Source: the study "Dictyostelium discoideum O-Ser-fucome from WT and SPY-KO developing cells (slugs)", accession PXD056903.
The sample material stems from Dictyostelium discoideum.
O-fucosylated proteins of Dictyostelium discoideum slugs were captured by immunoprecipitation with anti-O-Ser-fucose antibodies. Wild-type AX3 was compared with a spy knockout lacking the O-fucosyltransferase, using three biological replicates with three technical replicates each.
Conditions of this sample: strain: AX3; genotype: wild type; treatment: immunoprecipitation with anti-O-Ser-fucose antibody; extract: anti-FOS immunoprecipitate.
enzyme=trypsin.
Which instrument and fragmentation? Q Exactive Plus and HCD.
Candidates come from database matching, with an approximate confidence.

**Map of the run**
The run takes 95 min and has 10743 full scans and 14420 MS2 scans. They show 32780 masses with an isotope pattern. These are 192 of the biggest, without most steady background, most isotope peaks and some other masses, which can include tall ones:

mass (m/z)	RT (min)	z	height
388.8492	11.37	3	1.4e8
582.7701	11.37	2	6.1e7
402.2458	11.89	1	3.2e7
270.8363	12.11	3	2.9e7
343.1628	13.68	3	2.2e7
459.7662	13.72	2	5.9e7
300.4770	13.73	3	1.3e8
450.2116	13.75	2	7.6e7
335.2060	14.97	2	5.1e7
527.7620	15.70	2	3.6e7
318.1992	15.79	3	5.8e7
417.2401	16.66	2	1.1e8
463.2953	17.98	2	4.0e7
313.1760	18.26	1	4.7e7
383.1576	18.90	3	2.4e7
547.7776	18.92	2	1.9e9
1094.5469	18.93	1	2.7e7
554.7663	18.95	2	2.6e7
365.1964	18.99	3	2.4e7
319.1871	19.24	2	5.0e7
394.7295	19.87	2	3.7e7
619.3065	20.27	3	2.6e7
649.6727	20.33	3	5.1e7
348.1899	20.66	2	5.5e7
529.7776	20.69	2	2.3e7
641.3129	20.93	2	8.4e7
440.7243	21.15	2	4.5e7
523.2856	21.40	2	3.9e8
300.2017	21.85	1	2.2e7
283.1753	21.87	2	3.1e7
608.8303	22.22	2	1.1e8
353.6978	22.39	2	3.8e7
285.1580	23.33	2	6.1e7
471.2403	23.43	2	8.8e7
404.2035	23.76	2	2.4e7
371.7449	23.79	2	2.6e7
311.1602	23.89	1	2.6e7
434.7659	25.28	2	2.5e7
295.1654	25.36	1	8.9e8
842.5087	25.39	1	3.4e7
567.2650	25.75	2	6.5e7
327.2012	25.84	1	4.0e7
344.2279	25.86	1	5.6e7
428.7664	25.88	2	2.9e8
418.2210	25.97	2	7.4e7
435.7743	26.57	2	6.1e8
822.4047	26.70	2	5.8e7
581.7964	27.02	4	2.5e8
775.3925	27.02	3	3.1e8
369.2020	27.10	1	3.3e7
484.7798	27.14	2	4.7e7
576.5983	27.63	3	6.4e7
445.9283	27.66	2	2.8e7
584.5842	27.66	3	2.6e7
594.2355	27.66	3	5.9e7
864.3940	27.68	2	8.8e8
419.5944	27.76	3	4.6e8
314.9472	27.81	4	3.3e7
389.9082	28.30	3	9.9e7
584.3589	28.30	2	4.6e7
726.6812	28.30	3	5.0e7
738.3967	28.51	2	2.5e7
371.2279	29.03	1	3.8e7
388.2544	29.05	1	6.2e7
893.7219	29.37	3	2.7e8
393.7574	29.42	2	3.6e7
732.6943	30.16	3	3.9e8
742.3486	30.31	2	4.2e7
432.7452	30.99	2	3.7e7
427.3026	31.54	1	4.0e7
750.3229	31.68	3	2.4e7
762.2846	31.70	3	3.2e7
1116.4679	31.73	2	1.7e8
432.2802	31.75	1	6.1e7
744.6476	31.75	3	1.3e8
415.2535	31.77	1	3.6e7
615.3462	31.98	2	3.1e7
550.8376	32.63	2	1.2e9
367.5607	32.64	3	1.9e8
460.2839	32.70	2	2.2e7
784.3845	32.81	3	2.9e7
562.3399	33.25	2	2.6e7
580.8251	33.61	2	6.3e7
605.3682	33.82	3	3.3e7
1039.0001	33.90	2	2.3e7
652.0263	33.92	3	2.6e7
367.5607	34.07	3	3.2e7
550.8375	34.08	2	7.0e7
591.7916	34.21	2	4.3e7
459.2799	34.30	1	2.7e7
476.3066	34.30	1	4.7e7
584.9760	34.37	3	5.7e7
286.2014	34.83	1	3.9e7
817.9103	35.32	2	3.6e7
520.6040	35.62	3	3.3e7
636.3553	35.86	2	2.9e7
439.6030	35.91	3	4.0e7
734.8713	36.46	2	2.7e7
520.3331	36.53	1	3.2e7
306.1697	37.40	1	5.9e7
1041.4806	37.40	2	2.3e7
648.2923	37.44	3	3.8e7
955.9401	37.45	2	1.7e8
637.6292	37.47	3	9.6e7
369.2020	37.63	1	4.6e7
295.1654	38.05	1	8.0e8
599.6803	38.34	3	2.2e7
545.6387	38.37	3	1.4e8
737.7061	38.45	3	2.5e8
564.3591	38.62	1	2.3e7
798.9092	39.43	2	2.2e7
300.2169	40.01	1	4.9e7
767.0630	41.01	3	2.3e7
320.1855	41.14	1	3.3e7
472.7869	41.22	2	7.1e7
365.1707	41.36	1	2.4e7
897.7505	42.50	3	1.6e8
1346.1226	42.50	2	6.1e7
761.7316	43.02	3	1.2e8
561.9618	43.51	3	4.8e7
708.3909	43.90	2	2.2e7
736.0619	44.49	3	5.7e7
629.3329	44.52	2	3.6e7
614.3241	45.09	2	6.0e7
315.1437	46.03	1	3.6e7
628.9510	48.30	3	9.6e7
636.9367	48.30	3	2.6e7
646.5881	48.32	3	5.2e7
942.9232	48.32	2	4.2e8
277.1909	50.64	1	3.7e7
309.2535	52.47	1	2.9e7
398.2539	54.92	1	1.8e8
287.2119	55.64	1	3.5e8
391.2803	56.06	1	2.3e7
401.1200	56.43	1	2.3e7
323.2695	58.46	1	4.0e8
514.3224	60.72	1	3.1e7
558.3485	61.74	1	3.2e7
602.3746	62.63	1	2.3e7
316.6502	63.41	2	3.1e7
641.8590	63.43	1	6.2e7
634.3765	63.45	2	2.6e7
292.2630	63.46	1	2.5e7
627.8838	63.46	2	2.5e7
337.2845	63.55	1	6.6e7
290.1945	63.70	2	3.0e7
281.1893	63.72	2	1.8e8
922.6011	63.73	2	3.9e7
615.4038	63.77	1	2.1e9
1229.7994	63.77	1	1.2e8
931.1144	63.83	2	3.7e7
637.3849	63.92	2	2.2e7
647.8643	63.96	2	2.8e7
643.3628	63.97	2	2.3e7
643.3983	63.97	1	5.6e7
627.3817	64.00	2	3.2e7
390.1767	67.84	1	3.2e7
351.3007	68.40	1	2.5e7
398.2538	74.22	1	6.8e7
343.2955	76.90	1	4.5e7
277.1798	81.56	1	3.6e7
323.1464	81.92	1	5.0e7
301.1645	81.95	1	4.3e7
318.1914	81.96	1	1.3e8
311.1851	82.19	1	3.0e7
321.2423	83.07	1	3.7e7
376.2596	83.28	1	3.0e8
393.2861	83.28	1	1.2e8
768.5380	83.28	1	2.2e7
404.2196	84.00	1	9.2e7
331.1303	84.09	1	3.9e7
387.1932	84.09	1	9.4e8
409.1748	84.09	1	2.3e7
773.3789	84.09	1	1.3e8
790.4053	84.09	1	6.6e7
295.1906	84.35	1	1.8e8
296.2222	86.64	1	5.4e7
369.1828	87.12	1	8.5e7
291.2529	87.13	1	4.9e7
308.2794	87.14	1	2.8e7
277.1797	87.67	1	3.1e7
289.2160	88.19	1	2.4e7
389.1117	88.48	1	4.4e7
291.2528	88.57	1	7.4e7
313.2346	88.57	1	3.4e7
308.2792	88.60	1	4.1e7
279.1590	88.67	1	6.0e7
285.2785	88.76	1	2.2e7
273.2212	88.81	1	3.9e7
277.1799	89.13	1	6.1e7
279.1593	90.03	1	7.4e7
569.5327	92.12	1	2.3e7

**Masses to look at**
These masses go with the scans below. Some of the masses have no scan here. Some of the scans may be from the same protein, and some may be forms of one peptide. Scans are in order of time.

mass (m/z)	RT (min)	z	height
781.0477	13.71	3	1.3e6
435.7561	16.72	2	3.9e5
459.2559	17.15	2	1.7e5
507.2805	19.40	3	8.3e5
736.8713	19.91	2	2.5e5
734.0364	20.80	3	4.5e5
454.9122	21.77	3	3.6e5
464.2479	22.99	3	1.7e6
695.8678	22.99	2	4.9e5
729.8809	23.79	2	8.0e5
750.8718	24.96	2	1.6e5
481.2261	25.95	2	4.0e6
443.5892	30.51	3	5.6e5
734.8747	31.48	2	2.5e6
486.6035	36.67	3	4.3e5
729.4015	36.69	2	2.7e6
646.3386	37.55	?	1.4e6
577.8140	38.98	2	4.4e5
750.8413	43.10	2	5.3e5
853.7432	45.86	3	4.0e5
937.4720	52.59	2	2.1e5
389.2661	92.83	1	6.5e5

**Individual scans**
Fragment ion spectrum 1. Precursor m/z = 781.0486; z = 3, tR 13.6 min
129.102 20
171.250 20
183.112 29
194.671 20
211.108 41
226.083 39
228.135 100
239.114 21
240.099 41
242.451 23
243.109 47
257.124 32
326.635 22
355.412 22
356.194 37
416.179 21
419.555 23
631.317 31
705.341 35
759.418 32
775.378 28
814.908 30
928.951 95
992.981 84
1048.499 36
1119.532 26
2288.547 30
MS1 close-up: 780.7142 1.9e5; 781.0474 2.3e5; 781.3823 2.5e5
Assignment: LNQQNNQQQEELNKQNNQK as its M+1 isotope
Certainty: 0.90
Not ruled out: none
Source protein: Uncharacterized protein (DDB_G0274265, Q86AU2)
Matched peaks: 129.102 y_1-18, 211.108 b_2-17, 228.135 b_2, 243.109 internal NQ, 257.124 internal QQ, 356.194 b_3, 631.317 y_5, 759.418 y_6, 814.908 y_13^2+, 928.951 y_15^2+, 992.981 y_16^2+, 1048.499 y_17-17^2+

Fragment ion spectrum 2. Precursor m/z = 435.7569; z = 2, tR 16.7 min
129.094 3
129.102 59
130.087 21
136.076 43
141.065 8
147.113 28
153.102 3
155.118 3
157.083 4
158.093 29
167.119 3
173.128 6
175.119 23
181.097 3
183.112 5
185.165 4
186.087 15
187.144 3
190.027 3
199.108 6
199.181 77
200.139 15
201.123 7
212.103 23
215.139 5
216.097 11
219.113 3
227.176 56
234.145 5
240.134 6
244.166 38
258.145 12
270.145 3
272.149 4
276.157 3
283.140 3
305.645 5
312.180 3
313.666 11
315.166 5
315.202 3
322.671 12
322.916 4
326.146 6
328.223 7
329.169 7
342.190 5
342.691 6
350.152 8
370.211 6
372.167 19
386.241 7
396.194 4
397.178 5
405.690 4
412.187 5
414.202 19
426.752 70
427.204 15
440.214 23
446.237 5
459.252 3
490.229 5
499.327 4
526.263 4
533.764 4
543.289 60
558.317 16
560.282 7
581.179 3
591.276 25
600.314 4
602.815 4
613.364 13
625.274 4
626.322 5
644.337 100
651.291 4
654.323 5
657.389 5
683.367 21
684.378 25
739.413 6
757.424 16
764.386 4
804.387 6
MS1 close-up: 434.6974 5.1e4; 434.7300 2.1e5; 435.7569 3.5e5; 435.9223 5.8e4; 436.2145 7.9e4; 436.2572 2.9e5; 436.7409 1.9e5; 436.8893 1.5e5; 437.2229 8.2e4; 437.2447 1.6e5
Assignment: ILTPNNAK
Certainty: 0.95
Not ruled out: none
Source protein: Mss4-like family protein (rabif, B0G120)
Matched peaks: 129.102 y_1-18, 130.087 y_1-17, 147.113 y_1, 158.093 internal NA-28, 181.097 internal TP-18, 186.087 internal NA, 187.144 internal LT-28, 199.108 internal TP, 199.181 a_2, 200.139 y_2-18, 201.123 y_2-17, 212.103 internal PN, 215.139 internal LT, 227.176 b_2, 272.149 y_5^2+, 313.666 y_6-18^2+, 315.166 y_3-17, 322.671 y_6^2+, 326.146 internal PNN, 328.223 b_3, 370.211 y_7-18^2+, 426.752 precursor-18^2+, 446.237 y_4, 526.263 y_5-17, 543.289 y_5, 626.322 y_6-18, 644.337 y_6, 739.413 y_7-18, 757.424 y_7

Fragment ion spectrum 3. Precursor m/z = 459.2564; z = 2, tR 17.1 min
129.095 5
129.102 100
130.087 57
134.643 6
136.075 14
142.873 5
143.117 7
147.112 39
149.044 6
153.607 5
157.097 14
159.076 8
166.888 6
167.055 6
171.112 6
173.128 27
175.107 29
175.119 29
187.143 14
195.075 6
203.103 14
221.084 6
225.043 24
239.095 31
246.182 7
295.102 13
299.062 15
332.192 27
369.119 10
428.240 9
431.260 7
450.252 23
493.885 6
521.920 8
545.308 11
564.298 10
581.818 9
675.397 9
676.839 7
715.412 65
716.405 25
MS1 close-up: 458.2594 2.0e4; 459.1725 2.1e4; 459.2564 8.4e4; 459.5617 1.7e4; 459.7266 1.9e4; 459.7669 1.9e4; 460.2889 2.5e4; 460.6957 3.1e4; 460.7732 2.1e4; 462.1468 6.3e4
Assignment: TTGLNVGQK
Certainty: 0.85
Not ruled out: other [0.15]
Source protein: Uncharacterized protein (DDB_G0274249, Q86KK8)
Matched peaks: 129.102 y_1-18, 130.087 y_1-17, 147.112 y_1, 175.107 a_2, 203.103 b_2, 332.192 y_3, 431.260 y_4, 450.252 precursor-18^2+, 545.308 y_5, 715.412 y_7

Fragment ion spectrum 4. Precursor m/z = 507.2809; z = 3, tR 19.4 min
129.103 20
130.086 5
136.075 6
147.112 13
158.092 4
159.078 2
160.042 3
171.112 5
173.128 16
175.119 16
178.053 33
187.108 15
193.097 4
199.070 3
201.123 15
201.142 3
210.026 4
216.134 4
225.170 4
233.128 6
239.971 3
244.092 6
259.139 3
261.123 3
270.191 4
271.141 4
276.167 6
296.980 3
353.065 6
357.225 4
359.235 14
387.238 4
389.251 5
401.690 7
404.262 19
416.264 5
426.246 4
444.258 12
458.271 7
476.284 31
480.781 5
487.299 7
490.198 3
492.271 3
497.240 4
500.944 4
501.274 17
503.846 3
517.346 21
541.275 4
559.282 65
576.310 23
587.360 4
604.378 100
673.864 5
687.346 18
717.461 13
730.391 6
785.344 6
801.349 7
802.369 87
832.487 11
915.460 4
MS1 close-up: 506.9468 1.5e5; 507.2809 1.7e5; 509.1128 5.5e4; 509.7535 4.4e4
Assignment: RLSSDQDISLTRK as its M+1 isotope
Certainty: 0.99
Not ruled out: none
Source protein: Uncharacterized transmembrane protein SSD449 (DDB_G0285345, Q54ND0)
Matched peaks: 129.103 y_1-18, 130.086 y_1-17, 147.112 y_1, 173.128 internal LS-28, 201.123 internal LS, 244.092 internal DQ, 270.191 b_2, 271.141 b_5-18^2+, 357.225 b_3, 359.235 y_6^2+, 387.238 y_3-17, 401.690 b_7^2+, 404.262 y_3, 416.264 a_4, 426.246 b_4-18, 444.258 b_4, 458.271 internal SLTR, 480.781 y_8^2+, 500.944 precursor-18^3+, 501.274 precursor-17^3+, 517.346 y_4, 541.275 b_5-18, 559.282 b_5, 587.360 y_5-17, 604.378 y_5, 687.346 b_6, 717.461 y_6, 785.344 b_7-17, 802.369 b_7, 832.487 y_7, 915.460 b_8

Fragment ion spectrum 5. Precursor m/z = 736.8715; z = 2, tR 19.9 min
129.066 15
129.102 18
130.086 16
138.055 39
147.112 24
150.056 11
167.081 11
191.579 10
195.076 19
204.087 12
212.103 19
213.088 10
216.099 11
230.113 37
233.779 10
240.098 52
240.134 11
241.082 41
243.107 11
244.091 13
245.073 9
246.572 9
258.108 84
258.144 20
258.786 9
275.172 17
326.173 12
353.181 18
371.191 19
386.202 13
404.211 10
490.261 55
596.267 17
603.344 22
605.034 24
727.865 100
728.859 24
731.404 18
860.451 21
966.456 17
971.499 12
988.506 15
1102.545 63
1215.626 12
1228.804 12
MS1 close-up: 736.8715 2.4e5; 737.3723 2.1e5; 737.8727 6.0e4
Assignment: QEINQEQLSQQK
Certainty: 0.99
Not ruled out: none
Source protein: Uncharacterized protein (DDB_G0274265, Q86AU2)
Matched peaks: 129.102 y_1-18, 130.086 y_1-17, 147.112 y_1, 216.099 internal SQ, 230.113 a_2, 240.098 b_2-18, 241.082 b_2-17, 243.107 internal NQ, 258.108 b_2, 258.144 y_2-17, 275.172 y_2, 353.181 b_3-18, 371.191 b_3, 386.202 y_3-17, 490.261 y_4, 596.267 b_5-17, 603.344 y_5, 727.865 precursor-18^2+, 731.404 y_6, 860.451 y_7, 966.456 b_8-17, 988.506 y_8, 1102.545 y_9, 1215.626 y_10

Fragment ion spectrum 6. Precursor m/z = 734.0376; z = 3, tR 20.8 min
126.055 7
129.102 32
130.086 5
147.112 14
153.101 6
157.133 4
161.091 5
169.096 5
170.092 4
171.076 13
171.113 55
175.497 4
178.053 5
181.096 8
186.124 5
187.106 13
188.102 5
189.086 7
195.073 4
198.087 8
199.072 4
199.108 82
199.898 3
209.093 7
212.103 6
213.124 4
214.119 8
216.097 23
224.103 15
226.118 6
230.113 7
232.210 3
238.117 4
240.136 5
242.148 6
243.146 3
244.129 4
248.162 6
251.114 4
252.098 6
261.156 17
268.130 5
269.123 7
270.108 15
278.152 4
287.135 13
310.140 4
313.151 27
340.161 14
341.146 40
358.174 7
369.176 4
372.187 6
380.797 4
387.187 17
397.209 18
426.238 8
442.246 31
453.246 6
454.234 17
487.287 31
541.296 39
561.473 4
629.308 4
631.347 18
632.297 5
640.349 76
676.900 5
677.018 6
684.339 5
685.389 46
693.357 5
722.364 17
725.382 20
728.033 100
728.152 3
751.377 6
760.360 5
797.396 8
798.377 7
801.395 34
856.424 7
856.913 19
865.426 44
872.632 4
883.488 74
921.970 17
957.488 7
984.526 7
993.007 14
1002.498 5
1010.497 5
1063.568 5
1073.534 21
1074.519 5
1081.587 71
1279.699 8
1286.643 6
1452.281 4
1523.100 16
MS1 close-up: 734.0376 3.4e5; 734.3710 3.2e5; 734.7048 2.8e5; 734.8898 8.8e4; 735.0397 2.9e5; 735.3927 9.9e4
Assignment: QSAAIQTDVNVANKQNQENK
Certainty: 0.99
Not ruled out: none
Source protein: Uncharacterized protein (DDB_G0274265, Q86AU2)
Matched peaks: 129.102 y_1-18, 130.086 y_1-17, 147.112 y_1, 188.102 a_2, 198.087 b_2-18, 199.072 b_2-17, 212.103 internal SAA-18, 216.097 b_2, 230.113 internal SAA, 243.146 y_2-18, 244.129 y_2-17, 261.156 y_2, 269.123 b_3-18, 270.108 b_3-17, 287.135 b_3, 340.161 b_4-18, 341.146 b_4-17, 358.174 b_4, 372.187 y_3-18, 453.246 b_5-18, 454.234 b_5-17, 632.297 y_5, 693.357 y_12^2+, 728.033 precursor-18^3+, 760.360 y_6, 801.395 y_14^2+, 856.424 y_15-18^2+, 856.913 y_15-17^2+, 865.426 y_15^2+, 921.970 y_16^2+, 957.488 y_17^2+, 993.007 y_18^2+, 1002.498 y_8, 1010.497 b_10-18, 1073.534 y_9, 1286.643 y_11
Probably co-isolated: STPTPTPTPTPAATK, charge 2, m/z 734.39; its peaks: 189.086 b_2, 248.162 y_2, 387.187 b_4, 487.287 y_5, 685.389 y_7, 883.488 y_9, 1081.587 y_11

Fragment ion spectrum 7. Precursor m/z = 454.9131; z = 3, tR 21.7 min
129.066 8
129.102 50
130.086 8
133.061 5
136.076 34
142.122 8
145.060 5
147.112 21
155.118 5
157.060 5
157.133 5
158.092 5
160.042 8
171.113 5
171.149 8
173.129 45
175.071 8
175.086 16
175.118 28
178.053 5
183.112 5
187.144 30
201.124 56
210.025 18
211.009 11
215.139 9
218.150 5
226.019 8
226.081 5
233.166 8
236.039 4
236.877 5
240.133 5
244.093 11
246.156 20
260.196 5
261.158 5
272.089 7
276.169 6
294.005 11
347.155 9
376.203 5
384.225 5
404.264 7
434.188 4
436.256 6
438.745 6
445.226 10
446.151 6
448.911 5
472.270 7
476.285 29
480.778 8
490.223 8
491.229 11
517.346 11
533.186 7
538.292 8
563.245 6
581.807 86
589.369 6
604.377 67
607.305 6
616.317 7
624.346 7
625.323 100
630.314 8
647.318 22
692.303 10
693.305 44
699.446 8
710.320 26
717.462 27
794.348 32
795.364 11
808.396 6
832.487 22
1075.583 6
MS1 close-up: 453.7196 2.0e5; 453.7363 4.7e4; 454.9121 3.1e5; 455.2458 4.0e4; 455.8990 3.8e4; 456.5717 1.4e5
Assignment: LSSDQDISLTRK
Certainty: 0.99
Not ruled out: none
Source protein: Uncharacterized transmembrane protein SSD449 (DDB_G0285345, Q54ND0)
Matched peaks: 129.102 y_1-18, 130.086 y_1-17, 147.112 y_1, 157.060 internal SS-18, 173.129 a_2, 175.071 internal SS, 183.112 b_2-18, 187.144 internal LT-28, 201.124 b_2, 215.139 internal LT, 244.093 internal DQ, 404.264 y_3, 446.151 internal SDQD, 448.911 precursor-18^3+, 472.270 y_8-17^2+, 480.778 y_8^2+, 517.346 y_4, 538.292 y_9^2+, 581.807 y_10^2+, 604.377 y_5, 616.317 y_11-18^2+, 625.323 y_11^2+, 699.446 y_6-18, 717.462 y_6, 832.487 y_7, 1075.583 y_9

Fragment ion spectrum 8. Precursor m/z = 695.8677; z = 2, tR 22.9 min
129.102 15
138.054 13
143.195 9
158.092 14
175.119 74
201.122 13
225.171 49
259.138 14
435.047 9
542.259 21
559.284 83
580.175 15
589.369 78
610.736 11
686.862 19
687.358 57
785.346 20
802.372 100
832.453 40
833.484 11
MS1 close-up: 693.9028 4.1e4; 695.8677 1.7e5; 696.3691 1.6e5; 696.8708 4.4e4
Assignment: RLSSDQDISLTR
Certainty: 0.90
Not ruled out: none
Source protein: Uncharacterized transmembrane protein SSD449 (DDB_G0285345, Q54ND0)
Matched peaks: 158.092 y_1-17, 175.119 y_1, 201.122 internal LS, 259.138 y_2-17, 542.259 b_5-17, 559.284 b_5, 589.369 y_5, 686.862 precursor-18^2+, 687.358 precursor-17^2+, 785.346 b_7-17, 802.372 b_7, 832.453 y_7

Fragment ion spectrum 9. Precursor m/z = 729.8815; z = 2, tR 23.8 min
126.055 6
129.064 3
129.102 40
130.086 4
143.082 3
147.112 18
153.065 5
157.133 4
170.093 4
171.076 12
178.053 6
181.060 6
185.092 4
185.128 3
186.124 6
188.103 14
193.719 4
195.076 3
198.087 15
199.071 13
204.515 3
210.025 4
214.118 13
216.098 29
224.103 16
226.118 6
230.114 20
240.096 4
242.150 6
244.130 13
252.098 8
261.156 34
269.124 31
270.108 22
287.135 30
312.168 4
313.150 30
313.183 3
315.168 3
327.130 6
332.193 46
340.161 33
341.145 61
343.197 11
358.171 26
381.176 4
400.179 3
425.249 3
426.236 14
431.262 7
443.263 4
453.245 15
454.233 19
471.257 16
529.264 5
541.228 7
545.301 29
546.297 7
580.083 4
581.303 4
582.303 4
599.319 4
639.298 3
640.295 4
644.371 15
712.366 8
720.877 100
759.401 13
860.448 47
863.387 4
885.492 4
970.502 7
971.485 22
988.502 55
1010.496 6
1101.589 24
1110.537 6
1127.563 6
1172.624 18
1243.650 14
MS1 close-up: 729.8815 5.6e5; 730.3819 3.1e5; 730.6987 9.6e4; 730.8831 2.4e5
Against scan 6, the neutral mass is about 741.34 Da lighter. Shared peaks include that scan's b_2, b_3, b_4, y_1 and y_2. Shifted by that mass: scan 6's y_9 to 332.193 (y_3 here), y_11 to 545.301 (y_5 here).
Assignment: QSAAIQTDVNVANK
Certainty: 0.99
Not ruled out: none
Source protein: Uncharacterized protein (DDB_G0274265, Q86AU2)
Matched peaks: 129.102 y_1-18, 130.086 y_1-17, 143.082 internal AA, 147.112 y_1, 157.133 internal AI-28, 185.128 internal AI, 186.124 internal VN-28, 188.103 a_2, 198.087 b_2-18, 199.071 b_2-17, 214.118 internal VN, 216.098 b_2, 230.114 internal QT, 242.150 internal IQ, 244.130 y_2-17, 261.156 y_2, 269.124 b_3-18, 270.108 b_3-17, 287.135 b_3, 315.168 y_3-17, 332.193 y_3, 340.161 b_4-18, 341.145 b_4-17, 343.197 internal IQT, 358.171 b_4, 431.262 y_4, 443.263 a_5, 453.245 b_5-18, 454.233 b_5-17, 471.257 b_5, 545.301 y_5, 581.303 b_6-18, 599.319 b_6, 644.371 y_6, 720.877 precursor-18^2+, 759.401 y_7, 860.448 y_8, 970.502 y_9-18, 971.485 y_9-17, 988.502 y_9, 1010.496 b_10-18, 1101.589 y_10, 1110.537 b_11-17, 1127.563 b_11, 1172.624 y_11, 1243.650 y_12

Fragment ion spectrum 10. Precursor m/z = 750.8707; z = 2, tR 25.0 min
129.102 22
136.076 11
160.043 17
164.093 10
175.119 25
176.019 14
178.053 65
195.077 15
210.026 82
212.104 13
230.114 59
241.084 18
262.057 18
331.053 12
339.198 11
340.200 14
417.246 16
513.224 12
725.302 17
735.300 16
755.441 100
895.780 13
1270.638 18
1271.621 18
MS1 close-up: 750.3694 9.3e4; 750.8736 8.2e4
Assignment: TQEEEQPQLIER as its M+1 isotope
Certainty: 0.75
Not ruled out: other [0.25]
Source protein: Mss4-like family protein (rabif, B0G120), if the peptide is right
Matched peaks: 175.119 y_1, 212.104 b_2-18, 230.114 b_2, 417.246 y_3, 755.441 y_6, 1270.638 y_10

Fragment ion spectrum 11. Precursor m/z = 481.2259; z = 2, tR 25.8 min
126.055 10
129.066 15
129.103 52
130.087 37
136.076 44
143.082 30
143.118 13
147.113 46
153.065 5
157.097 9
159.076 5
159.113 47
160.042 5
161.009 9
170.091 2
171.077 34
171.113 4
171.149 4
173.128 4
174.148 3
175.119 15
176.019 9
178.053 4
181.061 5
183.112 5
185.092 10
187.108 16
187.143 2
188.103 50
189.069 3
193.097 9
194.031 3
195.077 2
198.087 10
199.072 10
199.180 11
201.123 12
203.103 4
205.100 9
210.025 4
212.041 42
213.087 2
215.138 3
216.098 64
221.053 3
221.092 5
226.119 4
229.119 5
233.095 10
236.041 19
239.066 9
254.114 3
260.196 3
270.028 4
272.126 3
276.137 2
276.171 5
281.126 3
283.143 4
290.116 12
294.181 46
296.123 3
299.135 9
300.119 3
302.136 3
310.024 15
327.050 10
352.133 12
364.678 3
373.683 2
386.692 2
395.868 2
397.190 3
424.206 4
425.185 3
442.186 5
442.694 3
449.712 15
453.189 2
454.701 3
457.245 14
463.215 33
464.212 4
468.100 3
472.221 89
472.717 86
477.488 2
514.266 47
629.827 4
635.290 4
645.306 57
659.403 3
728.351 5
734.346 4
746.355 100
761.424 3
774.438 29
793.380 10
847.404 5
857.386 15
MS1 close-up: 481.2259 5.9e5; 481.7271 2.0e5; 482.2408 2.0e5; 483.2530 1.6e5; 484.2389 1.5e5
Assignment: NTTMGYFK
Certainty: 0.99
Not ruled out: none
Source protein: Uncharacterized transmembrane protein SSD449 (DDB_G0285345, Q54ND0)
Matched peaks: 129.103 y_1-18, 130.087 y_1-17, 136.076 imm. Y, 147.113 y_1, 185.092 internal TT-18, 188.103 a_2, 189.069 internal MG, 193.097 internal GY-28, 198.087 b_2-18, 199.072 b_2-17, 203.103 internal TT, 205.100 internal TM-28, 216.098 b_2, 221.092 internal GY, 233.095 internal TM, 276.171 y_2-18, 290.116 internal TMG, 294.181 y_2, 299.135 b_3-18, 300.119 b_3-17, 352.133 internal MGY, 364.678 y_6-18^2+, 373.683 y_6^2+, 424.206 y_7^2+, 457.245 y_3, 472.221 precursor-18^2+, 472.717 precursor-17^2+, 514.266 y_4, 645.306 y_5, 728.351 y_6-18, 746.355 y_6, 847.404 y_7

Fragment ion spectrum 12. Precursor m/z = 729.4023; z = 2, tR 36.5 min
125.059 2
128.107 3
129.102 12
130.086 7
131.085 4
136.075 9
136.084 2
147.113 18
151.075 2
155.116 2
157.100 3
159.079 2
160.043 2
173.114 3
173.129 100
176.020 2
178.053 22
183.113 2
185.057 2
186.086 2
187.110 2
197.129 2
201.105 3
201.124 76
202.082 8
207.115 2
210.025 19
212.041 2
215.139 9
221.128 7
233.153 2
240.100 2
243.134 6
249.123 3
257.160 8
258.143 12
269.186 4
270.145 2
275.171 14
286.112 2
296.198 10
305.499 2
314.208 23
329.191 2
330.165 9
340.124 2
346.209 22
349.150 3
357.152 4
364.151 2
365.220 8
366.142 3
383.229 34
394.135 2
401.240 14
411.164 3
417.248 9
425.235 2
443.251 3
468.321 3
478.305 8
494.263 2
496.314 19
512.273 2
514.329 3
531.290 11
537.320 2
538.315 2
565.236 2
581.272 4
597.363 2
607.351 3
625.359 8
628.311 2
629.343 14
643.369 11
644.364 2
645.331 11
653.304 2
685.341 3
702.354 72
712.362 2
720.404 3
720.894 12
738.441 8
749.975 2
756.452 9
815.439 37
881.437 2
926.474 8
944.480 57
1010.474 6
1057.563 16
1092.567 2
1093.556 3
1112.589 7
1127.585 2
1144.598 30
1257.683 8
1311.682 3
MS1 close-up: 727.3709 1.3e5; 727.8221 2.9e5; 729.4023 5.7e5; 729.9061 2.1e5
Assignment: SILSIEIGNNAAQK
Certainty: 0.99
Not ruled out: none
Source protein: Uncharacterized protein (DDB_G0274265, Q86AU2)
Matched peaks: 129.102 y_1-18, 130.086 y_1-17, 147.113 y_1, 173.129 a_2, 183.113 b_2-18, 186.086 internal NA, 201.124 b_2, 215.139 internal IE-28, 243.134 internal IE, 257.160 y_2-18, 258.143 y_2-17, 275.171 y_2, 286.112 internal GNN, 296.198 b_3-18, 314.208 b_3, 330.165 internal SIE, 346.209 y_3, 357.152 internal GNNA, 383.229 b_4-18, 401.240 b_4, 417.248 y_4, 443.251 internal LSIE, 496.314 b_5-18, 514.329 b_5, 531.290 y_5, 625.359 b_6-18, 628.311 y_6-17, 629.343 y_12^2+, 643.369 b_6, 645.331 y_6, 702.354 y_7, 720.404 precursor-18^2+, 720.894 precursor-17^2+, 738.441 b_7-18, 756.452 b_7, 815.439 y_8, 926.474 y_9-18, 944.480 y_9, 1057.563 y_10, 1112.589 b_11, 1144.598 y_11, 1257.683 y_12, 1311.682 b_13

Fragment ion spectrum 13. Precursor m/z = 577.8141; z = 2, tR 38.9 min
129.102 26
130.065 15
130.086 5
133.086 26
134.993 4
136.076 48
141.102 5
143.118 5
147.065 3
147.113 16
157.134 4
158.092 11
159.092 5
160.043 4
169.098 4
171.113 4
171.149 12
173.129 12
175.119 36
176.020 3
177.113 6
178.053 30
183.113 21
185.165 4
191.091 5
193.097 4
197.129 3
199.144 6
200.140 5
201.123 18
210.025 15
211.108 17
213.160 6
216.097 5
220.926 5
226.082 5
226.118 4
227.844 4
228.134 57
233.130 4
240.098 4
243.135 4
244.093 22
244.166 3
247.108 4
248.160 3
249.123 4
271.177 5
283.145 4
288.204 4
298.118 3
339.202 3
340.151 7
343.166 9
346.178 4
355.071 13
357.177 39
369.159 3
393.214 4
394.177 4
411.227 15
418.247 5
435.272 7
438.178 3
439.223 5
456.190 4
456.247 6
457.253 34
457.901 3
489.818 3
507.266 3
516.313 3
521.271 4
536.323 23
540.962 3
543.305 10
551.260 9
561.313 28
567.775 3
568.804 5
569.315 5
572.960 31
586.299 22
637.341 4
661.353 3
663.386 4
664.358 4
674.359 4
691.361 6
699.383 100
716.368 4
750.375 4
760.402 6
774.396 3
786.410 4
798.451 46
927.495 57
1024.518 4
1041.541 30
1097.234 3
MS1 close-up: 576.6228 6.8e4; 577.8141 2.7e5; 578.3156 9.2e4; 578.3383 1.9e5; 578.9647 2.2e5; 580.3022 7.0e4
Assignment: INEVYTFLR
Certainty: 0.99
Not ruled out: none
Source protein: Inorganic pyrophosphatase (ppa1, Q54PV8)
Matched peaks: 136.076 imm. Y, 158.092 y_1-17, 175.119 y_1, 200.140 a_2, 211.108 b_2-17, 216.097 internal NE-28, 226.082 internal NE-18, 228.134 b_2, 244.093 internal NE, 249.123 internal TF, 271.177 y_2-17, 288.204 y_2, 340.151 b_3-17, 357.177 b_3, 418.247 y_3-17, 435.272 y_3, 439.223 b_4-17, 456.247 b_4, 521.271 y_8^2+, 536.323 y_4, 568.804 precursor-18^2+, 699.383 y_5, 798.451 y_6, 927.495 y_7, 1024.518 y_8-17, 1041.541 y_8

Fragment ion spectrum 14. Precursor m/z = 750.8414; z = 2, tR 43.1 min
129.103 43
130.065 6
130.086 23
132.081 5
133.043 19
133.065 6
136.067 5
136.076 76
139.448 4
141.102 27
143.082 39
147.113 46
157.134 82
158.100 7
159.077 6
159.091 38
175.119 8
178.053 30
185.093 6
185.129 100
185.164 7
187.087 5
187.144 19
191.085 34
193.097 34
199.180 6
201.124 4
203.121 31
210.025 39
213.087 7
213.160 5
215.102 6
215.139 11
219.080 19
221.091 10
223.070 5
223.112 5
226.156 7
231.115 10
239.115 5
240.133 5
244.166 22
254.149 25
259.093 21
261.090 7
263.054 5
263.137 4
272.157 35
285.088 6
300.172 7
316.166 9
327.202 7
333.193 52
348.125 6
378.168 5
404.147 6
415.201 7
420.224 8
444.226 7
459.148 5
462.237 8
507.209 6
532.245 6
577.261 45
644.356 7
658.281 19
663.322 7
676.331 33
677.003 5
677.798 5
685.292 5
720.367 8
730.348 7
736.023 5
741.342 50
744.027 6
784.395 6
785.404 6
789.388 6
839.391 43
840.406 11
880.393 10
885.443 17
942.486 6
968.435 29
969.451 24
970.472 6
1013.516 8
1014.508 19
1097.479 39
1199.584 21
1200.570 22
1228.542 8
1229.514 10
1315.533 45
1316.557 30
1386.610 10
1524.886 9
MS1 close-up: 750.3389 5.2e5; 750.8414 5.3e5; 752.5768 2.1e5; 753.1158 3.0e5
Assignment: LASMEEYVDEWK as its M+1 isotope
Certainty: 0.99
Not ruled out: none
Source protein: Uncharacterized protein (DDB_G0274265, Q86AU2)
Matched peaks: 129.103 y_1-18, 130.086 y_1-17, 136.076 imm. Y, 147.113 y_1, 157.134 a_2, 159.077 internal AS, 159.091 imm. W, 185.129 b_2, 191.085 internal SM-28, 215.102 internal VD, 219.080 internal SM, 244.166 a_3, 254.149 b_3-18, 259.093 internal EE, 261.090 internal ME, 263.137 internal YV, 272.157 b_3, 316.166 y_2-17, 333.193 y_2, 348.125 internal SME, 378.168 internal YVD, 444.226 y_3-18, 462.237 y_3, 507.209 internal EYVD, 532.245 b_5, 577.261 y_4, 658.281 y_10^2+, 676.331 y_5, 685.292 y_11-17^2+, 741.342 precursor-18^2+, 839.391 y_6, 968.435 y_7, 1097.479 y_8

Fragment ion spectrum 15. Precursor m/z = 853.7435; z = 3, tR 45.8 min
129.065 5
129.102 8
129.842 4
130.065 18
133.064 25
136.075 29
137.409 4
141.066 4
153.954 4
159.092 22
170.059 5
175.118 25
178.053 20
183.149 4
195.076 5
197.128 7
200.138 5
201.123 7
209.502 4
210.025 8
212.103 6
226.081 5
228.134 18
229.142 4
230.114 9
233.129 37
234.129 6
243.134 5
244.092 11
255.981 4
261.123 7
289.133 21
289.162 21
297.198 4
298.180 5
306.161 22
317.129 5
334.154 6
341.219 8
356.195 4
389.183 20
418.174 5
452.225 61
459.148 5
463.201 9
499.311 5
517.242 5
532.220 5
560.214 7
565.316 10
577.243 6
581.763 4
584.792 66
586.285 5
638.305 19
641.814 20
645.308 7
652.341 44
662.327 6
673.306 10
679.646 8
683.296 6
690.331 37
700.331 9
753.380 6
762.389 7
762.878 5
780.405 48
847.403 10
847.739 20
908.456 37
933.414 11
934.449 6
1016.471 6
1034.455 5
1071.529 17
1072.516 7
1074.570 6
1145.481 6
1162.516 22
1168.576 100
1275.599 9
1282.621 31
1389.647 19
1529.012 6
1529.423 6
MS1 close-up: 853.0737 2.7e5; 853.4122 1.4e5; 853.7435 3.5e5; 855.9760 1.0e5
Assignment: WFENIDQTQLNPYQQSIYNR as its M+2 isotope
Certainty: 0.99
Not ruled out: none
Source protein: Uncharacterized protein (DDB_G0274265, Q86AU2)
Matched peaks: 136.075 imm. Y, 159.092 imm. W, 175.118 y_1, 200.138 internal NI-28, 201.123 internal SI, 212.103 internal NP, 226.081 internal EN-18, 228.134 internal NI, 230.114 internal QT, 233.129 internal PY-28, 244.092 internal EN, 261.123 internal PY, 289.162 y_2, 306.161 a_2, 334.154 b_2, 356.195 internal QLN, 389.183 internal PYQ, 452.225 y_3, 463.201 b_3, 517.242 internal PYQQ, 560.214 b_4-17, 565.316 y_4, 577.243 b_4, 584.792 y_9^2+, 641.814 y_10^2+, 652.341 y_5, 662.327 a_5, 673.306 b_5-17, 690.331 b_5, 753.380 y_12-18^2+, 762.389 y_12^2+, 780.405 y_6, 847.403 precursor-17^3+, 847.739 precursor-17^3+ isotope, 908.456 y_7, 933.414 b_7, 934.449 y_15^2+, 1034.455 b_8, 1071.529 y_8, 1145.481 b_9-17, 1162.516 b_9, 1168.576 y_9, 1275.599 b_10, 1282.621 y_10, 1389.647 b_11

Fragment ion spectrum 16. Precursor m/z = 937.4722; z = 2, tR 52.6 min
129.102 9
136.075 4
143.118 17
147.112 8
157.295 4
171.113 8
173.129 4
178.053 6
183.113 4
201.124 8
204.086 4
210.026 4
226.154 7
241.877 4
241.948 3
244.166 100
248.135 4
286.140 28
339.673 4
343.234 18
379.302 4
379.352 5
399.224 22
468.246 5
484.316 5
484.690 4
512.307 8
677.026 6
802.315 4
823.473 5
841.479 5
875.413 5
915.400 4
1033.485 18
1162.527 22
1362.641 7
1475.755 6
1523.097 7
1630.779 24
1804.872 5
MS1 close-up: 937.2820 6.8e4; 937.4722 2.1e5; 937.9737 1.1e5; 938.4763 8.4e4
Assignment: GIDLLSIESAC[Carbamidomethyl]DWAVPK
Certainty: 0.99
Not ruled out: none
Source protein: cathepsin X (DDB_G0280187, Q54VR1)
Matched peaks: 129.102 y_1-18, 143.118 a_2, 147.112 y_1, 171.113 b_2, 173.129 internal LS-28, 183.113 internal LS-18, 201.124 internal LS, 226.154 y_2-18, 244.166 y_2, 286.140 b_3, 343.234 y_3, 399.224 b_4, 484.316 a_5, 512.307 b_5, 841.479 b_8, 875.413 y_7, 1033.485 y_9, 1162.527 y_10, 1362.641 y_12, 1630.779 b_15

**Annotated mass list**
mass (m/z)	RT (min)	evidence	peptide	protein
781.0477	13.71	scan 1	LNQQNNQQQEELNKQNNQK as its M+1 isotope	Uncharacterized protein (Q86AU2)
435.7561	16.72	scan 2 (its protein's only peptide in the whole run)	ILTPNNAK	rabif (rests on one peptide)
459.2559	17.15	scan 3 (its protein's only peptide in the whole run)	TTGLNVGQK	Uncharacterized protein (Q86KK8) (rests on one peptide)
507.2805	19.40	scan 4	RLSSDQDISLTRK as its M+1 isotope	DDB_G0285345
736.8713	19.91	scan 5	QEINQEQLSQQK	Uncharacterized protein (Q86AU2)
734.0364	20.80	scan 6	QSAAIQTDVNVANKQNQENK	Uncharacterized protein (Q86AU2)
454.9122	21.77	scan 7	LSSDQDISLTRK	DDB_G0285345
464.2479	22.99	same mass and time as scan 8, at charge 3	RLSSDQDISLTR	DDB_G0285345
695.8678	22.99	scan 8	RLSSDQDISLTR	DDB_G0285345
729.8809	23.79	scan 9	QSAAIQTDVNVANK	Uncharacterized protein (Q86AU2)
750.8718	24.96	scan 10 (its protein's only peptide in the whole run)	TQEEEQPQLIER as its M+1 isotope (uncertain)	rabif, if the peptide is right (rests on one peptide)
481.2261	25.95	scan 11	NTTMGYFK	DDB_G0285345
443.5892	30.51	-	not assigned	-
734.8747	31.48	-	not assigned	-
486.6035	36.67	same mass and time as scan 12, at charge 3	SILSIEIGNNAAQK	Uncharacterized protein (Q86AU2)
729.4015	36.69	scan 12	SILSIEIGNNAAQK	Uncharacterized protein (Q86AU2)
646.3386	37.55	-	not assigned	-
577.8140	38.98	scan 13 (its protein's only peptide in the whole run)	INEVYTFLR	ppa1 (rests on one peptide)
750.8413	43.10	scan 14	LASMEEYVDEWK as its M+1 isotope	Uncharacterized protein (Q86AU2)
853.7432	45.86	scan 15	WFENIDQTQLNPYQQSIYNR as its M+2 isotope	Uncharacterized protein (Q86AU2)
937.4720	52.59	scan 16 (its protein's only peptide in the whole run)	GIDLLSIESAC[Carbamidomethyl]DWAVPK	cathepsin X (Q54VR1) (rests on one peptide)
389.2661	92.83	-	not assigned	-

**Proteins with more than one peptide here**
- Scans 1, 5, 6, 9, 12, 14 and 15: 7 peptides of Uncharacterized protein (DDB_G0274265, Q86AU2). These scans cover residues 28-59, 227-238, 245-263, 401-414 and 421-440 of its 600 residues.
- Scans 4, 7, 8 and 11: 4 peptides of Uncharacterized transmembrane protein SSD449 (DDB_G0285345, Q54ND0). These scans cover residues 29-41 and 58-65 of its 75 residues.